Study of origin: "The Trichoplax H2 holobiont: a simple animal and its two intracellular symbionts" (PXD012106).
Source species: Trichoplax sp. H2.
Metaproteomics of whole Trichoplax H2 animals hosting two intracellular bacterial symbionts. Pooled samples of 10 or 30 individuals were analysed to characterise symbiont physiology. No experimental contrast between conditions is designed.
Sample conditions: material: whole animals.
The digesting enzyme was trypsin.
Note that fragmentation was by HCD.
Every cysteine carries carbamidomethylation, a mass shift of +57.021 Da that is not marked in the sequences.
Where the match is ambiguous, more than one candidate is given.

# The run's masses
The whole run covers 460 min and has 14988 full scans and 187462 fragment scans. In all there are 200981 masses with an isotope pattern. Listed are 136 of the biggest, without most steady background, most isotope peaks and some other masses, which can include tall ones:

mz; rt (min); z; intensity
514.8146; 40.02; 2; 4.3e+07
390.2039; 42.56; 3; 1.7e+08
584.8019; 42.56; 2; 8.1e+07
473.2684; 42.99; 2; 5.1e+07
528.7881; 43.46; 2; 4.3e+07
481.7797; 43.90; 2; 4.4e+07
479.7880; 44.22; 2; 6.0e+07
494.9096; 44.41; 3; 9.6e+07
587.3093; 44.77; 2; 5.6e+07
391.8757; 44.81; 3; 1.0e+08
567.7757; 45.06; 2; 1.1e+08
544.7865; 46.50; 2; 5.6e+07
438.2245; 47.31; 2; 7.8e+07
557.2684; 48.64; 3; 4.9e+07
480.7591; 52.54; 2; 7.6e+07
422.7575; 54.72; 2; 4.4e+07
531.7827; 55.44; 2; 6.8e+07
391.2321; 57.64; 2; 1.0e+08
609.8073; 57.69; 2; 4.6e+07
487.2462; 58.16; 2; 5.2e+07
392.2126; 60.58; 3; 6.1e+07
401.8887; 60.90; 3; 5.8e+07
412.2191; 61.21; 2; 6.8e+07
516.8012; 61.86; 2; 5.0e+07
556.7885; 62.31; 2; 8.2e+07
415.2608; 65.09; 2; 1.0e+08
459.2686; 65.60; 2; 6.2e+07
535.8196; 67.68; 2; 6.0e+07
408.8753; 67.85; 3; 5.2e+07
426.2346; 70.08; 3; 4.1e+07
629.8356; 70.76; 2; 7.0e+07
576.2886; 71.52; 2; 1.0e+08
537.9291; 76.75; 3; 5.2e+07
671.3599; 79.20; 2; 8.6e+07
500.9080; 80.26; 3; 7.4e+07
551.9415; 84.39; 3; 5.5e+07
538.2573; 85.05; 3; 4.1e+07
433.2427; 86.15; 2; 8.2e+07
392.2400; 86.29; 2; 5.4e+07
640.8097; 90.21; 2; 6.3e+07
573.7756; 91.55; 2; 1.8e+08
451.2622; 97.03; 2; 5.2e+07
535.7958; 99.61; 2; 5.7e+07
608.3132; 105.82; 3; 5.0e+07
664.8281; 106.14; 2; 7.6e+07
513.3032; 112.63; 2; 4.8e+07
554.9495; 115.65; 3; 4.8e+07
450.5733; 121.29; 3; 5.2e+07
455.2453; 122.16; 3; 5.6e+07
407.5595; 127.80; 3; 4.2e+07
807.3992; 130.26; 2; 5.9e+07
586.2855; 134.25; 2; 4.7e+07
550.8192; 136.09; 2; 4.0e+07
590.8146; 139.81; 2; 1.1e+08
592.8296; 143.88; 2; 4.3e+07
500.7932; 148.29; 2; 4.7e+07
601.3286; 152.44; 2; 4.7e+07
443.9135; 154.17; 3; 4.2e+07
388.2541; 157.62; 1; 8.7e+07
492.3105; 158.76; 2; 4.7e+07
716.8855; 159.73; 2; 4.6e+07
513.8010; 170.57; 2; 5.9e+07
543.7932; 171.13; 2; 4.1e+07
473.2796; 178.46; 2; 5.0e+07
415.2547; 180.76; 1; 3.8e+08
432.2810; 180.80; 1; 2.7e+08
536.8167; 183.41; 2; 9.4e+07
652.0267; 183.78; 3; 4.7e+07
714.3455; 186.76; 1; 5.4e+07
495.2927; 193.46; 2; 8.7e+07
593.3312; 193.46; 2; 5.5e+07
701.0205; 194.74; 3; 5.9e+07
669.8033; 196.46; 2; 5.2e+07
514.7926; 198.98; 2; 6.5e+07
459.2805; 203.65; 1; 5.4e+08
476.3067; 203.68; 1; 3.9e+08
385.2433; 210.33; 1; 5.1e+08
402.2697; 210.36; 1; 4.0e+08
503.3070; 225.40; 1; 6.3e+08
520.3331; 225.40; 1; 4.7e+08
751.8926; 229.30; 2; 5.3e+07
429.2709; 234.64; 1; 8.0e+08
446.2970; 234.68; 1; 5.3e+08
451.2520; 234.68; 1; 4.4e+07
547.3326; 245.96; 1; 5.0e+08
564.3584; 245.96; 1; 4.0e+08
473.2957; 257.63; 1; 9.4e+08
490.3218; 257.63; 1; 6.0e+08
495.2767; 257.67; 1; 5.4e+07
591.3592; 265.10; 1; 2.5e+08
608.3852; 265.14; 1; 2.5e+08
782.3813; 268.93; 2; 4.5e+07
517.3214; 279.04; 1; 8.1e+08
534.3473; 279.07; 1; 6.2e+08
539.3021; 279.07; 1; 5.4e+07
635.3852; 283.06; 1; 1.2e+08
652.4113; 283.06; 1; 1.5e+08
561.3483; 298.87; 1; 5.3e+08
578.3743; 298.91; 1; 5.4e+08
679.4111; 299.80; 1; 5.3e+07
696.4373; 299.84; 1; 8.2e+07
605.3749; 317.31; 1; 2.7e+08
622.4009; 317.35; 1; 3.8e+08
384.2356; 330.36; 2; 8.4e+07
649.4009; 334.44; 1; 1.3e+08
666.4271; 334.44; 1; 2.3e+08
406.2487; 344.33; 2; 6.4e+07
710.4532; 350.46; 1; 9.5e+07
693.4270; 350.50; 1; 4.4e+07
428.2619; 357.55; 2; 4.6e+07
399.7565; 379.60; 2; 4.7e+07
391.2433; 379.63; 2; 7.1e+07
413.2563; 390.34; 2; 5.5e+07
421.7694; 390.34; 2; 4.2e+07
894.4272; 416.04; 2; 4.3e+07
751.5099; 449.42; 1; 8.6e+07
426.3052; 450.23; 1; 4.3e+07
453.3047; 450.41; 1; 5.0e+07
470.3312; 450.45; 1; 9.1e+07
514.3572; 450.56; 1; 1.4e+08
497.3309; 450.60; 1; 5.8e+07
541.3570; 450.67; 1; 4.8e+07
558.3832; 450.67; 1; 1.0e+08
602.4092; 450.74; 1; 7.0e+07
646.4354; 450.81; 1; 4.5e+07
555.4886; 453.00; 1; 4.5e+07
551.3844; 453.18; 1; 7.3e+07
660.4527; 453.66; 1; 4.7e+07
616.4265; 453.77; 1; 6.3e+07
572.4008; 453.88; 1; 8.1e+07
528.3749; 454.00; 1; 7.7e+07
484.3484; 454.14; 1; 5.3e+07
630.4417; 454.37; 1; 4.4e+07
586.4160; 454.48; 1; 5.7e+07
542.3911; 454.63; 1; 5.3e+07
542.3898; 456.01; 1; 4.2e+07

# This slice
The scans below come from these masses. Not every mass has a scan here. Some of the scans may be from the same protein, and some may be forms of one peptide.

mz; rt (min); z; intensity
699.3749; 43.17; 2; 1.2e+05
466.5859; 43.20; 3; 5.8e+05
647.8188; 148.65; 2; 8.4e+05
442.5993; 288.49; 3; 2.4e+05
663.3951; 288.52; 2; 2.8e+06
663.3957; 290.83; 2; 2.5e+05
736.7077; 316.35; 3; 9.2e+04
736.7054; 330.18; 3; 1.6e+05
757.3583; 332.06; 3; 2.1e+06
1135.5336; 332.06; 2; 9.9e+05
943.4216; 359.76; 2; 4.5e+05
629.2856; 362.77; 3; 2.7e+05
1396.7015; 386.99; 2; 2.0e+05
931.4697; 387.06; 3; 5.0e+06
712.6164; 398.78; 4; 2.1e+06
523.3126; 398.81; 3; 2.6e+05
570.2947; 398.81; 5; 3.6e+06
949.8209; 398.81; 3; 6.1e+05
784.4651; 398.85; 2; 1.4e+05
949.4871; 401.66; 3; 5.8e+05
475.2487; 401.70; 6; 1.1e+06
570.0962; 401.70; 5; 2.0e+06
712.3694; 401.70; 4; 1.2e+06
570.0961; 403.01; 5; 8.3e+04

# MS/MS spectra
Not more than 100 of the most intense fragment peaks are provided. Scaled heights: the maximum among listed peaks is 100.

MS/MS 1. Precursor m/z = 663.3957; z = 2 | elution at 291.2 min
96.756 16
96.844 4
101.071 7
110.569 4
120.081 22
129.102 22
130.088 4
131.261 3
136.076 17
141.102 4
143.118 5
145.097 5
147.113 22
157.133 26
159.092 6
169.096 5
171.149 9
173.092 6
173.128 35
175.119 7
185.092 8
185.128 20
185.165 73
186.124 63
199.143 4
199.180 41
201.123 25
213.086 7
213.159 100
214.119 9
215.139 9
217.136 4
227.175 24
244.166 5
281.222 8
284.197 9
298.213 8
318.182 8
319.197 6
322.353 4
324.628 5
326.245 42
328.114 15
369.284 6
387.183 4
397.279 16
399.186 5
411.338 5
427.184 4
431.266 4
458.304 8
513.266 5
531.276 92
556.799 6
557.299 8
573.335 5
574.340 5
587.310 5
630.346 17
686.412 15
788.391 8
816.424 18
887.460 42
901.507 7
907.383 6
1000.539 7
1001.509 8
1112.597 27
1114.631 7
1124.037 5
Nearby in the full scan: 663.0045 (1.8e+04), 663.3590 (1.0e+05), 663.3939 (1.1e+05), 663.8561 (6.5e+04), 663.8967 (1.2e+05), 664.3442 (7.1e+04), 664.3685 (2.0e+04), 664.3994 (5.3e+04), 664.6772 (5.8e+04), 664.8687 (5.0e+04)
Peak assignments: y(1) (147.113); y(3) (319.197); y(5) (531.276); y(6) (630.346); y(7) (816.424); y(8) (887.460); y(9) (1000.539); b(2) (213.159); b(3) (326.245); y(1)-H2O (129.102); y(1)-NH3 (130.088); y(2)-NH3 (201.123); y(5)-H2O (513.266); a(2) (185.165); internal-TA-CO (145.097); internal-IA-CO (157.133); internal-TA (173.092); internal-PD-CO (185.092); internal-IA (185.128); internal-LI-CO (199.180); internal-PD (213.086); internal-LI (227.175); internal-LIA (298.213); internal-VLIA (397.279); imm(W) (159.092)
Candidates:
#1 LVLIAWVPDTAK (99%)
Source protein: ADF-H domain-containing protein (TRIADDRAFT_57086, B3S0K8, Trichoplax adhaerens)

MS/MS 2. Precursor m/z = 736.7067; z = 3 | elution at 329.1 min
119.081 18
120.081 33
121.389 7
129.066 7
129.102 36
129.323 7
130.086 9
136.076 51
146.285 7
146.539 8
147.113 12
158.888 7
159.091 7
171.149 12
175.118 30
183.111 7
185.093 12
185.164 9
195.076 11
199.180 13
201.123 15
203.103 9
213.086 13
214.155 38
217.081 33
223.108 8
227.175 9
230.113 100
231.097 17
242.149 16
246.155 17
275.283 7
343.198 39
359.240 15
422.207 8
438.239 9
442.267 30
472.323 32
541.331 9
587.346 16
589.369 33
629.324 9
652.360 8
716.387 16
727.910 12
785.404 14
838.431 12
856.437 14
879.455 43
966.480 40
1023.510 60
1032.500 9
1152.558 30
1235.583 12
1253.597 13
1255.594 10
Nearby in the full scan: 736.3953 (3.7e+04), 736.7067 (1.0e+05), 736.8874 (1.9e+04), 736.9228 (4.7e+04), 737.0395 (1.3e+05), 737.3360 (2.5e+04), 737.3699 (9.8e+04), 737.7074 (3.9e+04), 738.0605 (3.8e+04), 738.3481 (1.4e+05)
Peak assignments: y(1) (175.118); y(2) (246.155); y(3) (359.240); y(4) (472.323); y(5) (587.346); y(6) (716.387); y(7) (879.455); y(8) (966.480); y(9) (1023.510); y(10) (1152.558); y(11) (1253.597); b(2) (230.113); b(3) (343.198); b(4) (442.267); b(5) (541.331); b(7) (785.404); b(8) (856.437); y(11)-H2O (1235.583); b(2)-NH3 (213.086); b(6)-H2O (652.360); b(8)-H2O (838.431); internal-VT-H2O (183.111); internal-LL-CO (199.180); internal-VT (201.123); internal-TE-CO (203.103); internal-QI-CO (214.155); internal-LL (227.175); internal-TE (231.097); internal-QI (242.149); imm(Y) (136.076)
Candidates:
#1 TQIVVEDAVTEGSYEDLLAR (99%)
Source protein: ADF-H domain-containing protein (TRIADDRAFT_57086, B3S0K8, Trichoplax adhaerens)

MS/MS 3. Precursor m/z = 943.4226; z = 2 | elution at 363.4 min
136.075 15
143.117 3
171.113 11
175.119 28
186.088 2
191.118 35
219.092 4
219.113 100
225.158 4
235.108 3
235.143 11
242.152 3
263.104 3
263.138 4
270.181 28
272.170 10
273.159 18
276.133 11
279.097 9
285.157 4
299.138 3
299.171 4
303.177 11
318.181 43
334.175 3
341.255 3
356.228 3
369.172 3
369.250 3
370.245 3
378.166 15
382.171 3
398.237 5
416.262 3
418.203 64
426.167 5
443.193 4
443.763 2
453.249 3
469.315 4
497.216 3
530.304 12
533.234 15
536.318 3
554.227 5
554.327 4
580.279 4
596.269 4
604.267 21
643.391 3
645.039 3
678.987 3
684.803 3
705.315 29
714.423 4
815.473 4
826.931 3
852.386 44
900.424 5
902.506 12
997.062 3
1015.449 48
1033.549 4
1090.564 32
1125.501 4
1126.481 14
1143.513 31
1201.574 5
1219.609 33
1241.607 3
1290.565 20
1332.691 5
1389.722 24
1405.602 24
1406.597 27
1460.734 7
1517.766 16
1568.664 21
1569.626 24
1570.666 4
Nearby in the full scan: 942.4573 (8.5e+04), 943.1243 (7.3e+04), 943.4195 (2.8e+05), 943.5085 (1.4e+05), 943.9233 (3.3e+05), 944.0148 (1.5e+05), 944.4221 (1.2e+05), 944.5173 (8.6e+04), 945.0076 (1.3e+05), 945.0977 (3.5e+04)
Peak assignments: y(1) (175.119); y(4) (418.203); y(5) (533.234); y(6) (604.267); y(7) (705.315); y(8) (852.386); y(9) (1015.449); y(10) (1143.513); y(11) (1290.565); y(12) (1405.602); y(13) (1568.664); b(2) (219.113); b(3) (318.181); b(5) (596.269); y(10)-H2O (1125.501); y(10)-NH3 (1126.481); a(2) (191.118); internal-DF-CO (235.108); internal-VY-CO (235.143); internal-DF (263.104); internal-VY (263.138); internal-FQ (276.133); internal-YD (279.097); internal-AVY (334.175); internal-VYD (378.166); internal-YDF (426.167); internal-YDFQ (554.227); imm(Y) (136.075); y(12) iso1 (1406.597)
Candidates:
#1 FAVYDFQYFTADGGER (99%)
Source protein: ADF-H domain-containing protein (TRIADDRAFT_57086, B3S0K8, Trichoplax adhaerens)
Likely also present: IGVVGAGIEGMSTAINIQR (2+, m/z 943.51): b(2) (171.113); b(3) (270.181); y(2) (303.177); b(4) (369.250); y(3) (416.262); y(4) (530.304); b(7) (554.327); y(5) (643.391); y(6) (714.423); y(7) (815.473); y(8) (902.506); y(9) (1033.549); y(10) (1090.564); y(11) (1219.609); y(12) (1332.691); y(13) (1389.722); y(15) (1517.766)

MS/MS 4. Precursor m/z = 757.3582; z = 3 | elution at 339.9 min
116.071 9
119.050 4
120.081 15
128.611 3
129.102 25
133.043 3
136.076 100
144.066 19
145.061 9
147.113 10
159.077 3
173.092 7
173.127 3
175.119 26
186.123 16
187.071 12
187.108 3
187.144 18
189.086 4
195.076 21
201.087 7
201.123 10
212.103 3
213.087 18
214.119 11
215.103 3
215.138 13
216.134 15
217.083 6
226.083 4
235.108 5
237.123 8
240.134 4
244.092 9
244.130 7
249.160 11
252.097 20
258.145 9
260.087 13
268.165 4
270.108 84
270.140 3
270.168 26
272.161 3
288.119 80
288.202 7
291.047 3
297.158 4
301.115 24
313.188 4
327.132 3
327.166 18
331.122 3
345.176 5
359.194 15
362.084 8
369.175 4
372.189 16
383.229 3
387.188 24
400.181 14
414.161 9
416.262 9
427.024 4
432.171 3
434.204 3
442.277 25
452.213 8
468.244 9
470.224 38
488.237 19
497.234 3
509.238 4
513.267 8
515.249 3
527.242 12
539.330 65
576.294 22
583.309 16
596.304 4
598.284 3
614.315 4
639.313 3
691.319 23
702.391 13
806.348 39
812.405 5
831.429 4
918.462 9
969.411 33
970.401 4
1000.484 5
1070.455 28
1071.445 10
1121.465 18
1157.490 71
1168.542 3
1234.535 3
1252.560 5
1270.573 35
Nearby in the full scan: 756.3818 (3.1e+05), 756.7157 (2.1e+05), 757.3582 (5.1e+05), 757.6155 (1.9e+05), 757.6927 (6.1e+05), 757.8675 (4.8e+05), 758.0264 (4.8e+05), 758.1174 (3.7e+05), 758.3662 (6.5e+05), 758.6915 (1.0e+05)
Peak assignments: y(1) (175.119); y(2) (288.202); y(3) (416.262); y(4) (576.294); y(5) (691.319); y(6) (806.348); y(7) (969.411); y(8) (1070.455); y(9) (1157.490); y(10) (1270.573); b(1) (144.066); b(3) (288.119); b(4) (387.188); b(5) (488.237); b(10) (1000.484); y(10)-H2O (1252.560); b(2)-H2O (213.087); b(3)-H2O (270.108); b(4)-H2O (369.175); b(5)-H2O (470.224); b(6)-H2O (583.309); a(1) (116.071); a(4) (359.194); internal-SG (145.061); internal-GE-CO (159.077); internal-VT-CO (173.127); internal-NV-CO (186.123); internal-GE (187.071); internal-TL-CO (187.144); internal-ST (189.086); internal-VT (201.123); internal-NV (214.119); internal-TL (215.138); internal-EN-H2O (226.083); internal-GVT-H2O (240.134); internal-EN (244.092); internal-SGV (244.130); internal-GVT (258.145); internal-TLG (272.161); internal-GEN (301.115); internal-SGVT (345.176); internal-GENV (400.181); imm(C(cam)) (133.043); imm(Y) (136.076)
Candidates:
#1 (+42.01)-TSGVTLGENVLSTYDDCQLR (99%)
Source protein: ADF-H domain-containing protein (TRIADDRAFT_57086, B3S0K8, Trichoplax adhaerens)

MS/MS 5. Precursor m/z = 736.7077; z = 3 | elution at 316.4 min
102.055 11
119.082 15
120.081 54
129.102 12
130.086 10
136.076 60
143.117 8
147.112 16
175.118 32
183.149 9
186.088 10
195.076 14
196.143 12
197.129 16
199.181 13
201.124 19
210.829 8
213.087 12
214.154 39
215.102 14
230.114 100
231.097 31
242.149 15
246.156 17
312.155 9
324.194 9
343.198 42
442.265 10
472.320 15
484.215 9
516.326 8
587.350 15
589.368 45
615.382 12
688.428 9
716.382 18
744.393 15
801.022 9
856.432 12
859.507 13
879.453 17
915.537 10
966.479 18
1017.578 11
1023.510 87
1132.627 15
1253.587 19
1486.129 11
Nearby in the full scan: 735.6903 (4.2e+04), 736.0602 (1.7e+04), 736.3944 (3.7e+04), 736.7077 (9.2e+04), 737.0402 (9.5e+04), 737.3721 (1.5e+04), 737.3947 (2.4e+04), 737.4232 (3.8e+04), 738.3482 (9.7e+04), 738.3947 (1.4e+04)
The same precursor as scan 2, but 13 min earlier. Recurring here: scan 2's y(2), y(4), y(5), y(6), y(7), y(8), y(9) and y(11).
Peak assignments: y(1) (175.118); y(2) (246.156); y(4) (472.320); y(5) (587.350); y(6) (716.382); y(7) (879.453); y(8) (966.479); y(9) (1023.510); y(11) (1253.587); b(2) (230.114); b(3) (343.198); b(4) (442.265); b(8) (856.432); b(2)-NH3 (213.087); internal-VT (201.124); internal-QI-CO (214.154); internal-TE (231.097); internal-QI (242.149); imm(E) (102.055); imm(Y) (136.076)
Candidates:
#1 TQIVVEDAVTEGSYEDLLAR (99%)
Source protein: ADF-H domain-containing protein (TRIADDRAFT_57086, B3S0K8, Trichoplax adhaerens)

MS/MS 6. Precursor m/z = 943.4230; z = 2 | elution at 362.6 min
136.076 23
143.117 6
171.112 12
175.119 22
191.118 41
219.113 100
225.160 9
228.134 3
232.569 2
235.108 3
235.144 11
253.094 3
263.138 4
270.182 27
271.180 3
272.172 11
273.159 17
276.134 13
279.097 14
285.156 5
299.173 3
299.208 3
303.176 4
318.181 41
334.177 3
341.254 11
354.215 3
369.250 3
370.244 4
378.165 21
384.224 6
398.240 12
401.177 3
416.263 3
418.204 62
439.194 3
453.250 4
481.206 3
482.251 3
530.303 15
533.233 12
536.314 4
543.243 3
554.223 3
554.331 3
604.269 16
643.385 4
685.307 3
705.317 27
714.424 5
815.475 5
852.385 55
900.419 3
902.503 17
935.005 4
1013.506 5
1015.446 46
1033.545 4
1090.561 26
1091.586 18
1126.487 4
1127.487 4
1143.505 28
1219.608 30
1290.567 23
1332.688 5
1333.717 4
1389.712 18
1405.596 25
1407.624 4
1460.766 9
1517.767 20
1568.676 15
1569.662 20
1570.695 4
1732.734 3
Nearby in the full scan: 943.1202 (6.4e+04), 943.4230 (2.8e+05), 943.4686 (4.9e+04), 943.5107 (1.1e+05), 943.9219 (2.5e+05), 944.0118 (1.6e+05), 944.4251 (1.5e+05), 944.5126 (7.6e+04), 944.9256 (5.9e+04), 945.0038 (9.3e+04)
Same precursor as scan 3. Recurring here: that scan's y(6), y(7), y(8), y(9), y(10), y(11), y(12) and y(13).
Peak assignments: y(1) (175.119); y(4) (418.204); y(5) (533.233); y(6) (604.269); y(7) (705.317); y(8) (852.385); y(9) (1015.446); y(10) (1143.505); y(11) (1290.567); y(12) (1405.596); y(13) (1568.676); b(2) (219.113); b(3) (318.181); y(4)-NH3 (401.177); y(10)-NH3 (1126.487); a(2) (191.118); internal-VY-CO (235.144); internal-VY (263.138); internal-FQ (276.134); internal-YD (279.097); internal-AVY (334.177); internal-VYD (378.165); internal-FQY (439.194); internal-YDFQ (554.223); imm(Y) (136.076); y(10)-NH3 iso1 (1127.487)
Candidates:
#1 FAVYDFQYFTADGGER (99%)
Source protein: ADF-H domain-containing protein (TRIADDRAFT_57086, B3S0K8, Trichoplax adhaerens)
Likely also present: IGVVGAGIEGMSTAINIQR (2+, m/z 943.51): b(2) (171.112); b(3) (270.182); y(2) (303.176); b(4) (369.250); y(3) (416.263); y(4) (530.303); b(7) (554.331); y(5) (643.385); y(6) (714.424); y(7) (815.475); y(8) (902.503); y(9) (1033.545); y(10) (1090.561); y(11) (1219.608); y(12) (1332.688); y(13) (1389.712); y(15) (1517.767)

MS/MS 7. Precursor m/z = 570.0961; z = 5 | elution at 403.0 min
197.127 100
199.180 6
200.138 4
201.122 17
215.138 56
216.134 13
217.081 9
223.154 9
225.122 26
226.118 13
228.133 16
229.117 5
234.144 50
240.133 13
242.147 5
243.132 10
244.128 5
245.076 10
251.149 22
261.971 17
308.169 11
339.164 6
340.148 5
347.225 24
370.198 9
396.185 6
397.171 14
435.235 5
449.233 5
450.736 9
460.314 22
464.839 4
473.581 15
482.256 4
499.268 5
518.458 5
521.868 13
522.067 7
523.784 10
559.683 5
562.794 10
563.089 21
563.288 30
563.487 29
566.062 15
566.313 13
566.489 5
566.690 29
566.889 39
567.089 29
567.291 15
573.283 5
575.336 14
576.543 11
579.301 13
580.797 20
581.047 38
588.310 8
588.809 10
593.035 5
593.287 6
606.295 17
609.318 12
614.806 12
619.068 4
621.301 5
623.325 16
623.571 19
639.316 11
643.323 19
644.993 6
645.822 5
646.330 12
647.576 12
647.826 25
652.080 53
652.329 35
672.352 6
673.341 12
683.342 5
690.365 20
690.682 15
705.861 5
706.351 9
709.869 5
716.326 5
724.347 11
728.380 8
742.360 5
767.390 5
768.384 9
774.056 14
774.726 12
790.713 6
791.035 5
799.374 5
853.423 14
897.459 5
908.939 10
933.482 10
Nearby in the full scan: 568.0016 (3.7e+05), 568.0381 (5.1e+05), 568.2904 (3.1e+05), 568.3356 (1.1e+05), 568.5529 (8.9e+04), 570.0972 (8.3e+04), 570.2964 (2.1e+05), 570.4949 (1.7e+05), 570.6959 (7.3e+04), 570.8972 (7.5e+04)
Peak assignments: y(2) (234.144); y(3) (347.225); y(4) (460.314); y(5) (575.336); y(6) (690.365); y(8) (933.482); y(9)(2+) (523.784); y(10)(2+) (588.310); y(11)(2+) (645.822); y(12)(2+) (709.869); y(12)(3+) (473.581); y(13)(2+) (767.390); y(15)(2+) (853.423); y(17)(3+) (644.993); y(18)(3+) (690.682); y(19)(3+) (728.380); y(20)(3+) (774.056); b(2) (243.132); y(2)-H2O (216.134); y(6)-H2O (672.352); y(6)-NH3 (673.341); y(10)-H2O(2+) (579.301); y(16)-NH3(2+) (908.939); b(2)-H2O (225.122); b(3)-H2O (339.164); b(3)-NH3 (340.148); b(4)-H2O (396.185); b(4)-NH3 (397.171); b(6)-H2O (646.330); b(8)-NH3 (897.459); b(8)-NH3(2+) (449.233); b(10)-NH3(2+) (562.794); b(13)-H2O(2+) (705.861); b(13)-NH3(2+) (706.351); a(2) (215.138); parent-H2O(5+) (566.489); parent-NH3(5+) (566.690); internal-GIH (308.169); parent-NH3(5+) iso1 (566.889); parent-NH3(5+) iso2 (567.089); parent-NH3(5+) iso3 (567.291); y(10)(2+) iso1 (588.809)
Candidates:
#1 ELNGIHLHVQATDKDELDKDDILSK (99%)
Source protein: ADF-H domain-containing protein (TRIADDRAFT_57086, B3S0K8, Trichoplax adhaerens)

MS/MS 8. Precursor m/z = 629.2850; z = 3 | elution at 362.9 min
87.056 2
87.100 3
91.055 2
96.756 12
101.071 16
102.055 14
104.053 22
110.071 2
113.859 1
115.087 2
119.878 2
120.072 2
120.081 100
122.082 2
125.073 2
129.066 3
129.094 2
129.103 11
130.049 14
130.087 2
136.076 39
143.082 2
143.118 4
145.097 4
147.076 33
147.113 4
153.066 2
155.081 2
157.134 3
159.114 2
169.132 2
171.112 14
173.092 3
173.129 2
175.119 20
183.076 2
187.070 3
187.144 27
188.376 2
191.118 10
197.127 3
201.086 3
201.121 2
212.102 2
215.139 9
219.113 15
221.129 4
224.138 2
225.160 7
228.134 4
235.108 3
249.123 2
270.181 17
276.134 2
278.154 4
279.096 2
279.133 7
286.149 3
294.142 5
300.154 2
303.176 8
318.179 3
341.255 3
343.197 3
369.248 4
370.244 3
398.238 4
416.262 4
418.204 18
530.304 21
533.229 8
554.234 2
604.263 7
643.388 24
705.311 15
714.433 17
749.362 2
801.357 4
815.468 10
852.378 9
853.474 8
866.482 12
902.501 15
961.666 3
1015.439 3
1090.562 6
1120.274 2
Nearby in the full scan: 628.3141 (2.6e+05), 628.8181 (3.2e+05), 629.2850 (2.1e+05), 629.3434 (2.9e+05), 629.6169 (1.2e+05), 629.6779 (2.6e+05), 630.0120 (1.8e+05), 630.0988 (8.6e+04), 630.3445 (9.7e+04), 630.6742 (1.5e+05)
The same neutral mass as scan 6, in a different charge state and at about the same time. The peaks in common include that scan's b(3), y(1), y(4), y(5), y(6), y(7), y(8) and y(9).
Peak assignments: y(1) (175.119); y(4) (418.204); y(5) (533.229); y(6) (604.263); y(7) (705.311); y(8) (852.378); y(9) (1015.439); b(2) (219.113); b(3) (318.179); y(2)-H2O (286.149); a(2) (191.118); imm(Q) (101.071); imm(E) (102.055); imm(F) (120.081); imm(Y) (136.076)
Candidates:
#1 FAVYDFQYFTADGGER (99%)
Source protein: ADF-H domain-containing protein (TRIADDRAFT_57086, B3S0K8, Trichoplax adhaerens)
Likely also present: IGVVGAGIEGMSTAINIQR (3+, m/z 629.34): b(2) (171.112); b(3) (270.181); y(2) (303.176); b(4) (369.248); y(3) (416.262); y(4) (530.304); y(5) (643.388); y(7) (815.468); b(10) (853.474); y(8) (902.501); y(10) (1090.562)

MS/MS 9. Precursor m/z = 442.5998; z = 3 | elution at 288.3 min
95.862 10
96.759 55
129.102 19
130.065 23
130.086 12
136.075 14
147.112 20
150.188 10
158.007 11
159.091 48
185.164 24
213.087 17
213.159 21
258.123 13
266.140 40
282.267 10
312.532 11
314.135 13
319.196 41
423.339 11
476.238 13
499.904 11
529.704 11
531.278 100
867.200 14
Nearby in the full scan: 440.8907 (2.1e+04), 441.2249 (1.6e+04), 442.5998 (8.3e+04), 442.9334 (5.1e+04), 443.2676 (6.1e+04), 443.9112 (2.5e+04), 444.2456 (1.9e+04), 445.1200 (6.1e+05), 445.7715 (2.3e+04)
The same neutral mass as scan 1, in a different charge state, but 3 min earlier. Recurring here: scan 1's b(2), y(1), y(3) and y(5).
Peak assignments: y(1) (147.112); y(3) (319.196); y(5) (531.278); y(5)(2+) (266.140); b(2) (213.159); y(1)-H2O (129.102); y(1)-NH3 (130.086); a(2) (185.164); internal-PD (213.087); internal-AW (258.123); internal-PDT (314.135); imm(W) (159.091)
Candidates:
#1 LVLIAWVPDTAK (90%)
Source protein: ADF-H domain-containing protein (TRIADDRAFT_57086, B3S0K8, Trichoplax adhaerens)

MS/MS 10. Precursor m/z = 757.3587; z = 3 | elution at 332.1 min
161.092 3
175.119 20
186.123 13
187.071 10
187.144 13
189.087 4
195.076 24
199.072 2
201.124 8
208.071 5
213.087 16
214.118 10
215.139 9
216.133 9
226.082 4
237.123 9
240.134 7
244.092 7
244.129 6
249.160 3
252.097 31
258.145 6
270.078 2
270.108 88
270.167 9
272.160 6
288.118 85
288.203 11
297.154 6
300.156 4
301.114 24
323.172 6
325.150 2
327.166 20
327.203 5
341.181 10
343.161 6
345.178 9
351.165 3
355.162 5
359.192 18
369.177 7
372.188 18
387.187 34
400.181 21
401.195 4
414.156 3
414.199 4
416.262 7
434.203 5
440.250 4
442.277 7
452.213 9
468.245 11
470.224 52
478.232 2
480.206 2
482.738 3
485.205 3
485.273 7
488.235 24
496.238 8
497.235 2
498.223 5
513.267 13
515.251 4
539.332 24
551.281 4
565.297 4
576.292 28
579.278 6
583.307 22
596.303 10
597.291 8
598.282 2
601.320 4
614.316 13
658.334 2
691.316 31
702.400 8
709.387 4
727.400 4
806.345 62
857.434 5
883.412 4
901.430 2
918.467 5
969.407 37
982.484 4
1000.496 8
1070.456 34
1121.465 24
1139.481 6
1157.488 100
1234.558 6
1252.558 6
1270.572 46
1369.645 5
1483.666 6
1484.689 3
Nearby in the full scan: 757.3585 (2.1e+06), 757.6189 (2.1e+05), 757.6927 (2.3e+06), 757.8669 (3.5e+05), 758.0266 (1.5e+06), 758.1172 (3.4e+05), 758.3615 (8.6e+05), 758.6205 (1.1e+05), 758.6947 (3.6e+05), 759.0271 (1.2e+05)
The same precursor as scan 4, but 8 min earlier. Recurring here: that scan's y(3), y(4), y(5), y(6), y(7), y(8), y(9) and y(10).
Peak assignments: y(1) (175.119); y(2) (288.203); y(3) (416.262); y(4) (576.292); y(5) (691.316); y(6) (806.345); y(7) (969.407); y(7)(2+) (485.205); y(8) (1070.456); y(9) (1157.488); y(10) (1270.572); y(11) (1369.645); b(3) (288.118); b(4) (387.187); b(5) (488.235); b(6) (601.320); b(7) (658.334); b(9) (901.430); b(10) (1000.496); y(9)-H2O (1139.481); y(10)-H2O (1252.558); b(2)-H2O (213.087); b(3)-H2O (270.108); b(4)-H2O (369.177); b(5)-H2O (470.224); b(6)-H2O (583.307); b(9)-H2O (883.412); b(10)-H2O (982.484); a(4) (359.192); internal-ST-CO (161.092); internal-NV-CO (186.123); internal-GE (187.071); internal-TL-CO (187.144); internal-ST (189.087); internal-VT (201.124); internal-NV (214.118); internal-TL (215.139); internal-EN-H2O (226.082); internal-GVT-H2O (240.134); internal-EN (244.092); internal-SGV (244.129); internal-GVT (258.145); internal-TLG (272.160); internal-LGE (300.156); internal-GEN (301.114); internal-ENV-H2O (325.150); internal-NVL (327.203); internal-ENV (343.161); internal-SGVT (345.178); internal-GENV (400.181); internal-LGEN (414.199)
Candidates:
#1 (+42.01)-TSGVTLGENVLSTYDDCQLR (99%)
Source protein: ADF-H domain-containing protein (TRIADDRAFT_57086, B3S0K8, Trichoplax adhaerens)

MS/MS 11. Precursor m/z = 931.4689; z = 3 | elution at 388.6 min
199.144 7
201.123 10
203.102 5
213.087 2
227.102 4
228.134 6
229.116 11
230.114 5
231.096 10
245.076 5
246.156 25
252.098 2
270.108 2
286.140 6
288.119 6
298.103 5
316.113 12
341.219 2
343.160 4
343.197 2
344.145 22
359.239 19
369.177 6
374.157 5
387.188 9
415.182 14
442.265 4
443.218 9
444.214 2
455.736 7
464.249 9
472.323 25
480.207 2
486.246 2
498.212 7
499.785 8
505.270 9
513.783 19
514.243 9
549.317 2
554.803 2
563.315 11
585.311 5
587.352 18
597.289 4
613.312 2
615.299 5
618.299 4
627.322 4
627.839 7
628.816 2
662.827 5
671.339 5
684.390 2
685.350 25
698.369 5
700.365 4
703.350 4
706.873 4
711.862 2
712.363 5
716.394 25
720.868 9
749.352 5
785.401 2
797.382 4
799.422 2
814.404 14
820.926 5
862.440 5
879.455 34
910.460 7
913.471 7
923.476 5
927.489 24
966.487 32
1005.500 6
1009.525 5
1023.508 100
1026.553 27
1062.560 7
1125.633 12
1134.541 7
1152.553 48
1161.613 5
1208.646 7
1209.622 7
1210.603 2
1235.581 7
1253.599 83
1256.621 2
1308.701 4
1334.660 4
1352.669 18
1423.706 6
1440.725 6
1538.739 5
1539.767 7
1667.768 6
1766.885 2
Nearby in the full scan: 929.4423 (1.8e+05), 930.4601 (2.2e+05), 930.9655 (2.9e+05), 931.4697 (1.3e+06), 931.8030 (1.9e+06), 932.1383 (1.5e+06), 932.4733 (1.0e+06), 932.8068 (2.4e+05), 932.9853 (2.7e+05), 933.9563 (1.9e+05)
Against scan 5, this peptide measures about 584.28 Da heavier. Shared peaks include scan 5's y(2), y(4), y(5), y(6), y(7), y(8), y(9) and y(11). Moved by the same mass: that scan's b(2) to 814.404 (b(7) here), b(3) to 927.489 (b(8) here), b(4) to 1026.553 (b(9) here), b(8) to 1440.725 (b(13) here).
Peak assignments: y(2) (246.156); y(3) (359.239); y(4) (472.323); y(5) (587.352); y(6) (716.394); y(7) (879.455); y(8) (966.487); y(9) (1023.508); y(10) (1152.553); y(11) (1253.599); y(12) (1352.669); y(13) (1423.706); y(13)(2+) (712.363); y(14) (1538.739); y(15) (1667.768); b(2) (228.134); b(3) (343.160); b(7) (814.404); b(8) (927.489); b(8)(2+) (464.249); b(9) (1026.553); b(9)(2+) (513.783); b(10) (1125.633); b(10)(2+) (563.315); b(11)(2+) (627.839); b(12)(2+) (685.350); b(13) (1440.725); b(13)(2+) (720.868); b(15)(2+) (820.926); y(9)-H2O (1005.500); y(10)-H2O (1134.541); y(11)-H2O (1235.581); y(11)-H2O(2+) (618.299); y(12)-H2O (1334.660); y(13)-H2O(2+) (703.350); b(7)-NH3 (797.382); b(8)-NH3 (910.460); b(8)-NH3(2+) (455.736); b(9)-NH3 (1009.525); b(9)-NH3(2+) (505.270); b(10)-NH3(2+) (554.803); b(13)-H2O(2+) (711.862); internal-VV (199.144); internal-VT (201.123); internal-TE-CO (203.102); internal-TE-H2O (213.087); internal-VE (229.116); internal-TQ (230.114); internal-TE (231.096); internal-ED (245.076); internal-TEG-H2O (270.108); internal-DAV (286.140); internal-TEG (288.119); internal-EDA-H2O (298.103); internal-EDA (316.113); internal-QIV (341.219); internal-TQI (343.197); internal-VED (344.145); internal-DAVT (387.188); internal-VEDA (415.182); internal-TQIV (442.265)
Candidates:
#1 LNDNKTQIVVEDAVTEGSYEDLLAR (99%)
Source protein: ADF-H domain-containing protein (TRIADDRAFT_57086, B3S0K8, Trichoplax adhaerens)

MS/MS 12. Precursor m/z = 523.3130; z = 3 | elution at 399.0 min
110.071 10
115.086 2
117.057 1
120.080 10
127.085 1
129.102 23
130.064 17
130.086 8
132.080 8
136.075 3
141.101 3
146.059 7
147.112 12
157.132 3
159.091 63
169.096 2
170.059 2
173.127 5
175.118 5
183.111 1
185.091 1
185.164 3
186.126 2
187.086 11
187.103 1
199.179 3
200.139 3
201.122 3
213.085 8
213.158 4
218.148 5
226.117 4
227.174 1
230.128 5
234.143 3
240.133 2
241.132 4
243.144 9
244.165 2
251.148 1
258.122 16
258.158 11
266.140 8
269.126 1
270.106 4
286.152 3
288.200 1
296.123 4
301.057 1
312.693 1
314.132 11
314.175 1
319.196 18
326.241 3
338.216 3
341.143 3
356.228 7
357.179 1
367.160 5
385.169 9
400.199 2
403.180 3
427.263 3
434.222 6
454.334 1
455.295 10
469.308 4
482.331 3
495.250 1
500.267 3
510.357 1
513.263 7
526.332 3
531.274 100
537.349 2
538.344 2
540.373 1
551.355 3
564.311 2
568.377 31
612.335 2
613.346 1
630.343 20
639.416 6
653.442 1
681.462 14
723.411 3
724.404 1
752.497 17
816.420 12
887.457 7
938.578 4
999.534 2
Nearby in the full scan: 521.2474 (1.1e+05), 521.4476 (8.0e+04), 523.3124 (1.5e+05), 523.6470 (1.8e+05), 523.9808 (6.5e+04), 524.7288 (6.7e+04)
Relative to scan 9, the neutral mass is about 242.14 Da heavier. Shared peaks include that scan's y(1), y(3), y(5) and y(5)(2+). Shifted by that mass: scan 9's b(2) to 455.295 (b(4) here).
Peak assignments: y(1) (147.112); y(2) (218.148); y(3) (319.196); y(4) (434.222); y(5) (531.274); y(5)(2+) (266.140); y(6) (630.343); y(7) (816.420); y(8) (887.457); b(2) (243.144); b(3) (356.228); b(4) (455.295); b(5) (568.377); b(6) (681.462); b(7) (752.497); b(8) (938.578); y(1)-H2O (129.102); y(1)-NH3 (130.086); y(2)-H2O (200.139); y(2)-NH3 (201.122); y(5)-H2O (513.263); y(6)-H2O (612.335); y(7)-NH3(2+) (400.199); b(2)-NH3 (226.117); b(3)-H2O (338.216); b(5)-NH3 (551.355); internal-PD-CO (185.091); internal-LV-CO (185.164); internal-LI-CO (199.179); internal-PD (213.085); internal-LV (213.158); internal-LI (227.174); internal-AW-CO (230.128); internal-AW (258.122); internal-WV-CO (258.158); internal-WV (286.152); internal-PDT-H2O (296.123); internal-PDT (314.132); internal-LVL (326.241); internal-PDTA (385.169); internal-KLVL (454.334); imm(W) (159.091)
Candidates:
#1 NKLVLIAWVPDTAK (99%)
Source protein: ADF-H domain-containing protein (TRIADDRAFT_57086, B3S0K8, Trichoplax adhaerens)

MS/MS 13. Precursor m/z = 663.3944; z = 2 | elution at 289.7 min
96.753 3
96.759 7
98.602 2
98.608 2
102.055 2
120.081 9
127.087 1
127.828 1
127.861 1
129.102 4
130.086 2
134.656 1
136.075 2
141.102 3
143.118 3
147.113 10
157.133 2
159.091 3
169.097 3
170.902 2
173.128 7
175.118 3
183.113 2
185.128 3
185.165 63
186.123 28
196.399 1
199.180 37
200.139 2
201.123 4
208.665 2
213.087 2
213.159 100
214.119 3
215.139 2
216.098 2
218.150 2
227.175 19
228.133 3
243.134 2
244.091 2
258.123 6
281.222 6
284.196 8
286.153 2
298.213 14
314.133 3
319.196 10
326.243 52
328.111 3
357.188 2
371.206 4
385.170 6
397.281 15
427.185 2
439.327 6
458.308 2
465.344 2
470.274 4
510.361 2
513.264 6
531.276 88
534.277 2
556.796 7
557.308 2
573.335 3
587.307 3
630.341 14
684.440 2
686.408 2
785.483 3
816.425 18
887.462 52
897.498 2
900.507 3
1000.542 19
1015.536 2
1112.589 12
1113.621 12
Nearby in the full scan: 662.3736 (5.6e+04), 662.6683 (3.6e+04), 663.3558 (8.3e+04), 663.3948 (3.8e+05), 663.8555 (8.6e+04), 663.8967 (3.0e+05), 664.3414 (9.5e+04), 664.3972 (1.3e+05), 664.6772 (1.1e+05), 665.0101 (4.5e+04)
Same precursor as scan 1, but 2 min earlier. Shared peaks include scan 1's b(3), y(1), y(3), y(5), y(6), y(7), y(8) and y(9).
Peak assignments: y(1) (147.113); y(2) (218.150); y(3) (319.196); y(5) (531.276); y(6) (630.341); y(7) (816.425); y(8) (887.462); y(9) (1000.542); y(10) (1113.621); b(2) (213.159); b(3) (326.243); b(4) (439.327); b(5) (510.361); y(1)-H2O (129.102); y(1)-NH3 (130.086); y(2)-H2O (200.139); y(2)-NH3 (201.123); y(5)-H2O (513.264); a(2) (185.165); internal-IA-CO (157.133); internal-IA (185.128); internal-LI-CO (199.180); internal-PD (213.087); internal-LI (227.175); internal-AW (258.123); internal-WV (286.153); internal-LIA (298.213); internal-PDT (314.133); internal-IAW (371.206); internal-PDTA (385.170); internal-VLIA (397.281); internal-IAWV (470.274); imm(W) (159.091)
Candidates:
#1 LVLIAWVPDTAK (99%)
Source protein: ADF-H domain-containing protein (TRIADDRAFT_57086, B3S0K8, Trichoplax adhaerens)

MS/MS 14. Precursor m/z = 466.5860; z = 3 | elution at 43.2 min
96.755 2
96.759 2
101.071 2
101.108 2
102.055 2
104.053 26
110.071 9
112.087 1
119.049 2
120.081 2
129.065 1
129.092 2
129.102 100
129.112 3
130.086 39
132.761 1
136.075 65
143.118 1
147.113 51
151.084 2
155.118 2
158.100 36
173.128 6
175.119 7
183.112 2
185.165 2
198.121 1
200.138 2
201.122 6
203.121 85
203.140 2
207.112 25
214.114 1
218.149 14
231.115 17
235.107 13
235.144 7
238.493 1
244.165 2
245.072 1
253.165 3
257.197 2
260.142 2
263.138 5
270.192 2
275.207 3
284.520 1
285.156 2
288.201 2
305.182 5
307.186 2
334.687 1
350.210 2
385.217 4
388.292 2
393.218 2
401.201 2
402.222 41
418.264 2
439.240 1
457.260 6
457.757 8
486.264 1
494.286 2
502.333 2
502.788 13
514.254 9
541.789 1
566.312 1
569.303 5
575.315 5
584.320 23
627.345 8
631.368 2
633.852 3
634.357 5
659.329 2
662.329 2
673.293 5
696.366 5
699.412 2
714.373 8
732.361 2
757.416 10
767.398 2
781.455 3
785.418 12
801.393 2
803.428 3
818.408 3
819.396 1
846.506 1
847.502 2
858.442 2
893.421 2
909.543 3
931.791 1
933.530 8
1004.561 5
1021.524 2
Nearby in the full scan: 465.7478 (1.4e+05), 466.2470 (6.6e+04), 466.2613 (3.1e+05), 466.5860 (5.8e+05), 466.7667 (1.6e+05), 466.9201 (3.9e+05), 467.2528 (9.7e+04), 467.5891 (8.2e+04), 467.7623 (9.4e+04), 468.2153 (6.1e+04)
Peak assignments: y(1) (147.113); y(2) (275.207); y(3) (388.292); y(4) (502.333); y(5) (631.368); y(7) (846.506); y(8) (933.530); y(9) (1004.561); y(9)(2+) (502.788); y(10)(2+) (584.320); y(11)(2+) (633.852); b(2) (231.115); y(1)-H2O (129.102); y(1)-NH3 (130.086); y(2)-H2O (257.197); y(5)-H2O(2+) (307.186); y(10)-H2O(2+) (575.315); a(2) (203.121); internal-YA-CO (207.112); internal-YA (235.107); internal-VY-CO (235.144); internal-VY (263.138); imm(K) (101.108); imm(E) (102.055); imm(M) (104.053); imm(Y) (136.075)
Candidates:
#1 MVYASSKENLKK (99%)
Source protein: ADF-H domain-containing protein (TRIADDRAFT_57086, B3S0K8, Trichoplax adhaerens)

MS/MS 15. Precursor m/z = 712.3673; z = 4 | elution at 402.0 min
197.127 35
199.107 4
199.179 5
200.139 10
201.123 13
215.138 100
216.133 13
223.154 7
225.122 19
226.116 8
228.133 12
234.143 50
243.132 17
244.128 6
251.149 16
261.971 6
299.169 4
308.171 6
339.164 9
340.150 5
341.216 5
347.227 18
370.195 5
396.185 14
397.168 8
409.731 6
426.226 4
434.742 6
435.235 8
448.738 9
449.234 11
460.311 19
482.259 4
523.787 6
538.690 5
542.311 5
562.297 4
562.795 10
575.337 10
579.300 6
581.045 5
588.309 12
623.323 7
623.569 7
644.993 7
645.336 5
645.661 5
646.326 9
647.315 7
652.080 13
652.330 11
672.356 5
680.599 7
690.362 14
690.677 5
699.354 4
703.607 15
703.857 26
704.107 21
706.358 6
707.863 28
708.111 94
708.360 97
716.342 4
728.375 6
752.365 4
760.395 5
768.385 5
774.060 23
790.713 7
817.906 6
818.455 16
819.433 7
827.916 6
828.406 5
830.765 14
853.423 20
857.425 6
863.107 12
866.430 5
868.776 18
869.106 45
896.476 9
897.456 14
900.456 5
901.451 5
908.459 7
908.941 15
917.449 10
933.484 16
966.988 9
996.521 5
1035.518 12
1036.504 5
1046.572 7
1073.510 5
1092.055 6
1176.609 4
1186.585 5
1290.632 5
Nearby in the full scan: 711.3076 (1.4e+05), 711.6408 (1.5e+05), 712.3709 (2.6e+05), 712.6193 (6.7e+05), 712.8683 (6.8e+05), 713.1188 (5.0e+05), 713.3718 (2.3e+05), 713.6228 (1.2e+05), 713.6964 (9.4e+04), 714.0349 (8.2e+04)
The same neutral mass as scan 7, in a different charge state. Shared peaks include scan 7's y(8), y(9)(2+), y(10)(2+), y(15)(2+), y(17)(3+), y(18)(3+), y(19)(3+) and y(20)(3+).
Peak assignments: y(2) (234.143); y(3) (347.227); y(4) (460.311); y(5) (575.337); y(6) (690.362); y(7) (818.455); y(7)(2+) (409.731); y(8) (933.484); y(9) (1046.572); y(9)(2+) (523.787); y(10)(2+) (588.309); y(11) (1290.632); y(14)(2+) (817.906); y(15)(2+) (853.423); y(16)(2+) (917.449); y(17)(2+) (966.988); y(17)(3+) (644.993); y(18)(2+) (1035.518); y(18)(3+) (690.677); y(19)(2+) (1092.055); y(19)(3+) (728.375); y(20)(3+) (774.060); y(22)(3+) (830.765); y(22)(4+) (623.323); y(23)(3+) (868.776); b(2) (243.132); y(2)-H2O (216.133); y(6)-H2O (672.356); y(10)-H2O(2+) (579.300); y(16)-NH3(2+) (908.941); b(2)-H2O (225.122); b(3)-H2O (339.164); b(3)-NH3 (340.150); b(4)-H2O (396.185); b(4)-NH3 (397.168); b(6)-H2O (646.326); b(6)-NH3 (647.315); b(7)-NH3 (760.395); b(8)-H2O (896.476); b(8)-NH3 (897.456); b(8)-H2O(2+) (448.738); b(8)-NH3(2+) (449.234); b(9)-NH3 (996.521); b(10)-H2O(2+) (562.297); b(10)-NH3(2+) (562.795); b(15)-NH3(2+) (827.916); a(2) (215.138); parent-H2O(4+) (707.863); parent-NH3(4+) (708.111); internal-LN-CO (200.139); internal-LS (201.123); internal-IH-CO (223.154); internal-LN (228.133); internal-DK (244.128); internal-IH (251.149); internal-VQA (299.169); internal-GIH (308.171); y(22)(4+) iso1 (623.569); parent-NH3(4+) iso1 (708.360); y(23)(3+) iso1 (869.106)
Candidates:
#1 ELNGIHLHVQATDKDELDKDDILSK (99%)
Source protein: ADF-H domain-containing protein (TRIADDRAFT_57086, B3S0K8, Trichoplax adhaerens)

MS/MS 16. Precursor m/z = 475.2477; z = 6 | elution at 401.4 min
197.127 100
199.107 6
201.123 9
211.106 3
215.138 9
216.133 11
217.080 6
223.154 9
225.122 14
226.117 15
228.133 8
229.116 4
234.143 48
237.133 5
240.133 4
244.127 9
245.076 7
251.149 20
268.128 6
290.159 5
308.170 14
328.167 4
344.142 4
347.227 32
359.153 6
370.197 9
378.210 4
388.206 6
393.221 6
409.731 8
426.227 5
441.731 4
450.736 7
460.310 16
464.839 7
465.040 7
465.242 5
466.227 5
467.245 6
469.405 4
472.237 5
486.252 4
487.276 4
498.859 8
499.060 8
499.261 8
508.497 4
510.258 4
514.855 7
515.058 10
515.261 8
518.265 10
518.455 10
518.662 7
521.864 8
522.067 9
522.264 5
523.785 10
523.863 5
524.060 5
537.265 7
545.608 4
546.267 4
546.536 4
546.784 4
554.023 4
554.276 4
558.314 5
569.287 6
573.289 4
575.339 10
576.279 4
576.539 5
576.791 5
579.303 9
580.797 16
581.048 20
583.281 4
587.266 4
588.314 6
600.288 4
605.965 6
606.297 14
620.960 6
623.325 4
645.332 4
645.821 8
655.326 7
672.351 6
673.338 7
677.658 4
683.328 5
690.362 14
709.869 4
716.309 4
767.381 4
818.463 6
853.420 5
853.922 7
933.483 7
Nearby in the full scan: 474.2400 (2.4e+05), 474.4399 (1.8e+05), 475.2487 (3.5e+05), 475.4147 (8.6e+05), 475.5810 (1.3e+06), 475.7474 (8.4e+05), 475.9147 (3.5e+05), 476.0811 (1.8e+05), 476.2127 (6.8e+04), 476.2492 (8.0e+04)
Same neutral mass as scan 7, at another charge, but 2 min earlier. Shared peaks include that scan's y(6), y(8), y(9)(2+), y(10)(2+), y(11)(2+), y(12)(2+), y(13)(2+) and y(15)(2+).
Peak assignments: y(2) (234.143); y(3) (347.227); y(4) (460.310); y(5) (575.339); y(6) (690.362); y(7) (818.463); y(7)(2+) (409.731); y(8) (933.483); y(8)(2+) (467.245); y(9)(2+) (523.785); y(10)(2+) (588.314); y(11)(2+) (645.821); y(12)(2+) (709.869); y(13)(2+) (767.381); y(14)(3+) (545.608); y(15)(2+) (853.420); y(15)(3+) (569.287); y(2)-H2O (216.133); y(5)-NH3 (558.314); y(6)-H2O (672.351); y(6)-NH3 (673.338); y(10)-H2O(2+) (579.303); b(2)-H2O (225.122); b(5)-NH3 (510.258); a(2) (215.138); internal-GIH (308.170); internal-DDI (344.142); internal-DKD (359.153); internal-HLH (388.206); internal-LDKD (472.237); internal-KDEL (486.252); internal-HLHV (487.276); y(15)(2+) iso1 (853.922)
Candidates:
#1 ELNGIHLHVQATDKDELDKDDILSK (99%)
Source protein: ADF-H domain-containing protein (TRIADDRAFT_57086, B3S0K8, Trichoplax adhaerens)

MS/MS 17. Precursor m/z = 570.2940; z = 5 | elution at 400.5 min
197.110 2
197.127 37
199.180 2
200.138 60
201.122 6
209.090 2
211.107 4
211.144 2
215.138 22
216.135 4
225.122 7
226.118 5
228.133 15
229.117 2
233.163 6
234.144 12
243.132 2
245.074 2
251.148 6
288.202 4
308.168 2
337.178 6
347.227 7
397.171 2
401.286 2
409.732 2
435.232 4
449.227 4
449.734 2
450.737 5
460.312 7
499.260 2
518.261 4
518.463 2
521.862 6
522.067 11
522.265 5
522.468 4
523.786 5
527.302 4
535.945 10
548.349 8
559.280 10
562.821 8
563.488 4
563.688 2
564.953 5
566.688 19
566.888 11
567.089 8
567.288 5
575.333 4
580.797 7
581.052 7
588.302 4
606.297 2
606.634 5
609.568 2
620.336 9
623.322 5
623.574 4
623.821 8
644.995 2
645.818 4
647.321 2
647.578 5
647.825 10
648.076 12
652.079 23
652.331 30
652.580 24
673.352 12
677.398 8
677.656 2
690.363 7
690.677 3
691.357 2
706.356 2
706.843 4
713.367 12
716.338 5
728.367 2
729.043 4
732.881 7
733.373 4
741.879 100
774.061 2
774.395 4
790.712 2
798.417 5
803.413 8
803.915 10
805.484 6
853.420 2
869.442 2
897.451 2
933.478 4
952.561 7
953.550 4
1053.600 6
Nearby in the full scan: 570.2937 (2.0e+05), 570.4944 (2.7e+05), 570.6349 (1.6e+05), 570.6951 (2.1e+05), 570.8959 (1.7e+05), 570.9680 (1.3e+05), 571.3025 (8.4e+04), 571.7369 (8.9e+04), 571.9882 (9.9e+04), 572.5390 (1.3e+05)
Compared with scan 7, this peptide measures about 0.99 Da heavier. Recurring here: that scan's y(9)(2+), y(10)(2+), y(11)(2+), y(15)(2+), y(17)(3+), y(18)(3+), y(19)(3+) and y(20)(3+).
Peak assignments: y(2) (234.144); y(3) (347.227); y(4) (460.312); y(5) (575.333); y(6) (690.363); y(7)(2+) (409.732); y(8) (933.478); y(9)(2+) (523.786); y(10)(2+) (588.302); y(11)(2+) (645.818); y(15)(2+) (853.420); y(17)(3+) (644.995); y(18)(3+) (690.677); y(19)(3+) (728.367); y(20)(3+) (774.061); y(23)(5+) (521.862); b(2) (243.132); y(2)-H2O (216.135); y(6)-NH3(2+) (337.178); b(2)-H2O (225.122); b(4)-H2O (397.171); b(6)-H2O (647.321); b(8)-H2O (897.451); b(8)-H2O(2+) (449.227); b(9)-NH3(2+) (499.260); b(13)-H2O(2+) (706.356); b(13)-NH3(2+) (706.843); a(2) (215.138); parent-H2O(5+) (566.688); parent-NH3(5+) (566.888); internal-GIH (308.168); y(23)(5+) iso1 (522.067); y(23)(5+) iso2 (522.265); y(23)(5+) iso3 (522.468); parent-NH3(5+) iso1 (567.089); parent-NH3(5+) iso2 (567.288); y(20)(3+) iso1 (774.395)
Candidates:
#1 ELN(+0.98)GIHLHVQATDKDELDKDDILSK (90%)
Source protein: ADF-H domain-containing protein (TRIADDRAFT_57086, B3S0K8, Trichoplax adhaerens)

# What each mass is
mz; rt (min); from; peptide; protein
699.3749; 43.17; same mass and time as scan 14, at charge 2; MVYASSKENLKK; ADF-H domain-containing protein (B3S0K8)
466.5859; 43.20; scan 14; MVYASSKENLKK; ADF-H domain-containing protein (B3S0K8)
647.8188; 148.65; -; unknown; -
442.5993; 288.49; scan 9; LVLIAWVPDTAK; ADF-H domain-containing protein (B3S0K8)
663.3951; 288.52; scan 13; LVLIAWVPDTAK; ADF-H domain-containing protein (B3S0K8)
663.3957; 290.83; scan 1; LVLIAWVPDTAK; ADF-H domain-containing protein (B3S0K8)
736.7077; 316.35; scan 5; TQIVVEDAVTEGSYEDLLAR; ADF-H domain-containing protein (B3S0K8)
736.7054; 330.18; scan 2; TQIVVEDAVTEGSYEDLLAR; ADF-H domain-containing protein (B3S0K8)
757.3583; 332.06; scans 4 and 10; (+42.01)-TSGVTLGENVLSTYDDCQLR; ADF-H domain-containing protein (B3S0K8)
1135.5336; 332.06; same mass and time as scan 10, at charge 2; (+42.01)-TSGVTLGENVLSTYDDCQLR; ADF-H domain-containing protein (B3S0K8)
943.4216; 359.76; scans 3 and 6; FAVYDFQYFTADGGER; ADF-H domain-containing protein (B3S0K8)
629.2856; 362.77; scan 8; FAVYDFQYFTADGGER; ADF-H domain-containing protein (B3S0K8)
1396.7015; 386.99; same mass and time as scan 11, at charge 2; LNDNKTQIVVEDAVTEGSYEDLLAR; ADF-H domain-containing protein (B3S0K8)
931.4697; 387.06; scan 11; LNDNKTQIVVEDAVTEGSYEDLLAR; ADF-H domain-containing protein (B3S0K8)
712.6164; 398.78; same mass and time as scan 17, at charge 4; ELN(+0.98)GIHLHVQATDKDELDKDDILSK; ADF-H domain-containing protein (B3S0K8)
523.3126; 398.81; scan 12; NKLVLIAWVPDTAK; ADF-H domain-containing protein (B3S0K8)
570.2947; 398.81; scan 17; ELN(+0.98)GIHLHVQATDKDELDKDDILSK; ADF-H domain-containing protein (B3S0K8)
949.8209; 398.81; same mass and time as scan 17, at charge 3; ELN(+0.98)GIHLHVQATDKDELDKDDILSK; ADF-H domain-containing protein (B3S0K8)
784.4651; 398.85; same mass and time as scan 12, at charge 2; NKLVLIAWVPDTAK; ADF-H domain-containing protein (B3S0K8)
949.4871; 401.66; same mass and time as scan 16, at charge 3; ELNGIHLHVQATDKDELDKDDILSK; ADF-H domain-containing protein (B3S0K8)
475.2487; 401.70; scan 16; ELNGIHLHVQATDKDELDKDDILSK; ADF-H domain-containing protein (B3S0K8)
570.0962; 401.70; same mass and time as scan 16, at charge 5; ELNGIHLHVQATDKDELDKDDILSK; ADF-H domain-containing protein (B3S0K8)
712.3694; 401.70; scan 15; ELNGIHLHVQATDKDELDKDDILSK; ADF-H domain-containing protein (B3S0K8)
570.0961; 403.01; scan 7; ELNGIHLHVQATDKDELDKDDILSK; ADF-H domain-containing protein (B3S0K8)

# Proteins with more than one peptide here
- Scans 1, 2, 3, 4, 5, 6, 7, 8, 9, 10, 11, 12, 13, 14, 15, 16 and 17: 8 peptides of ADF-H domain-containing protein (TRIADDRAFT_57086, B3S0K8, Trichoplax adhaerens). These scans cover residues 2-21, 31-55, 63-92 and 97-133 of its 140 residues.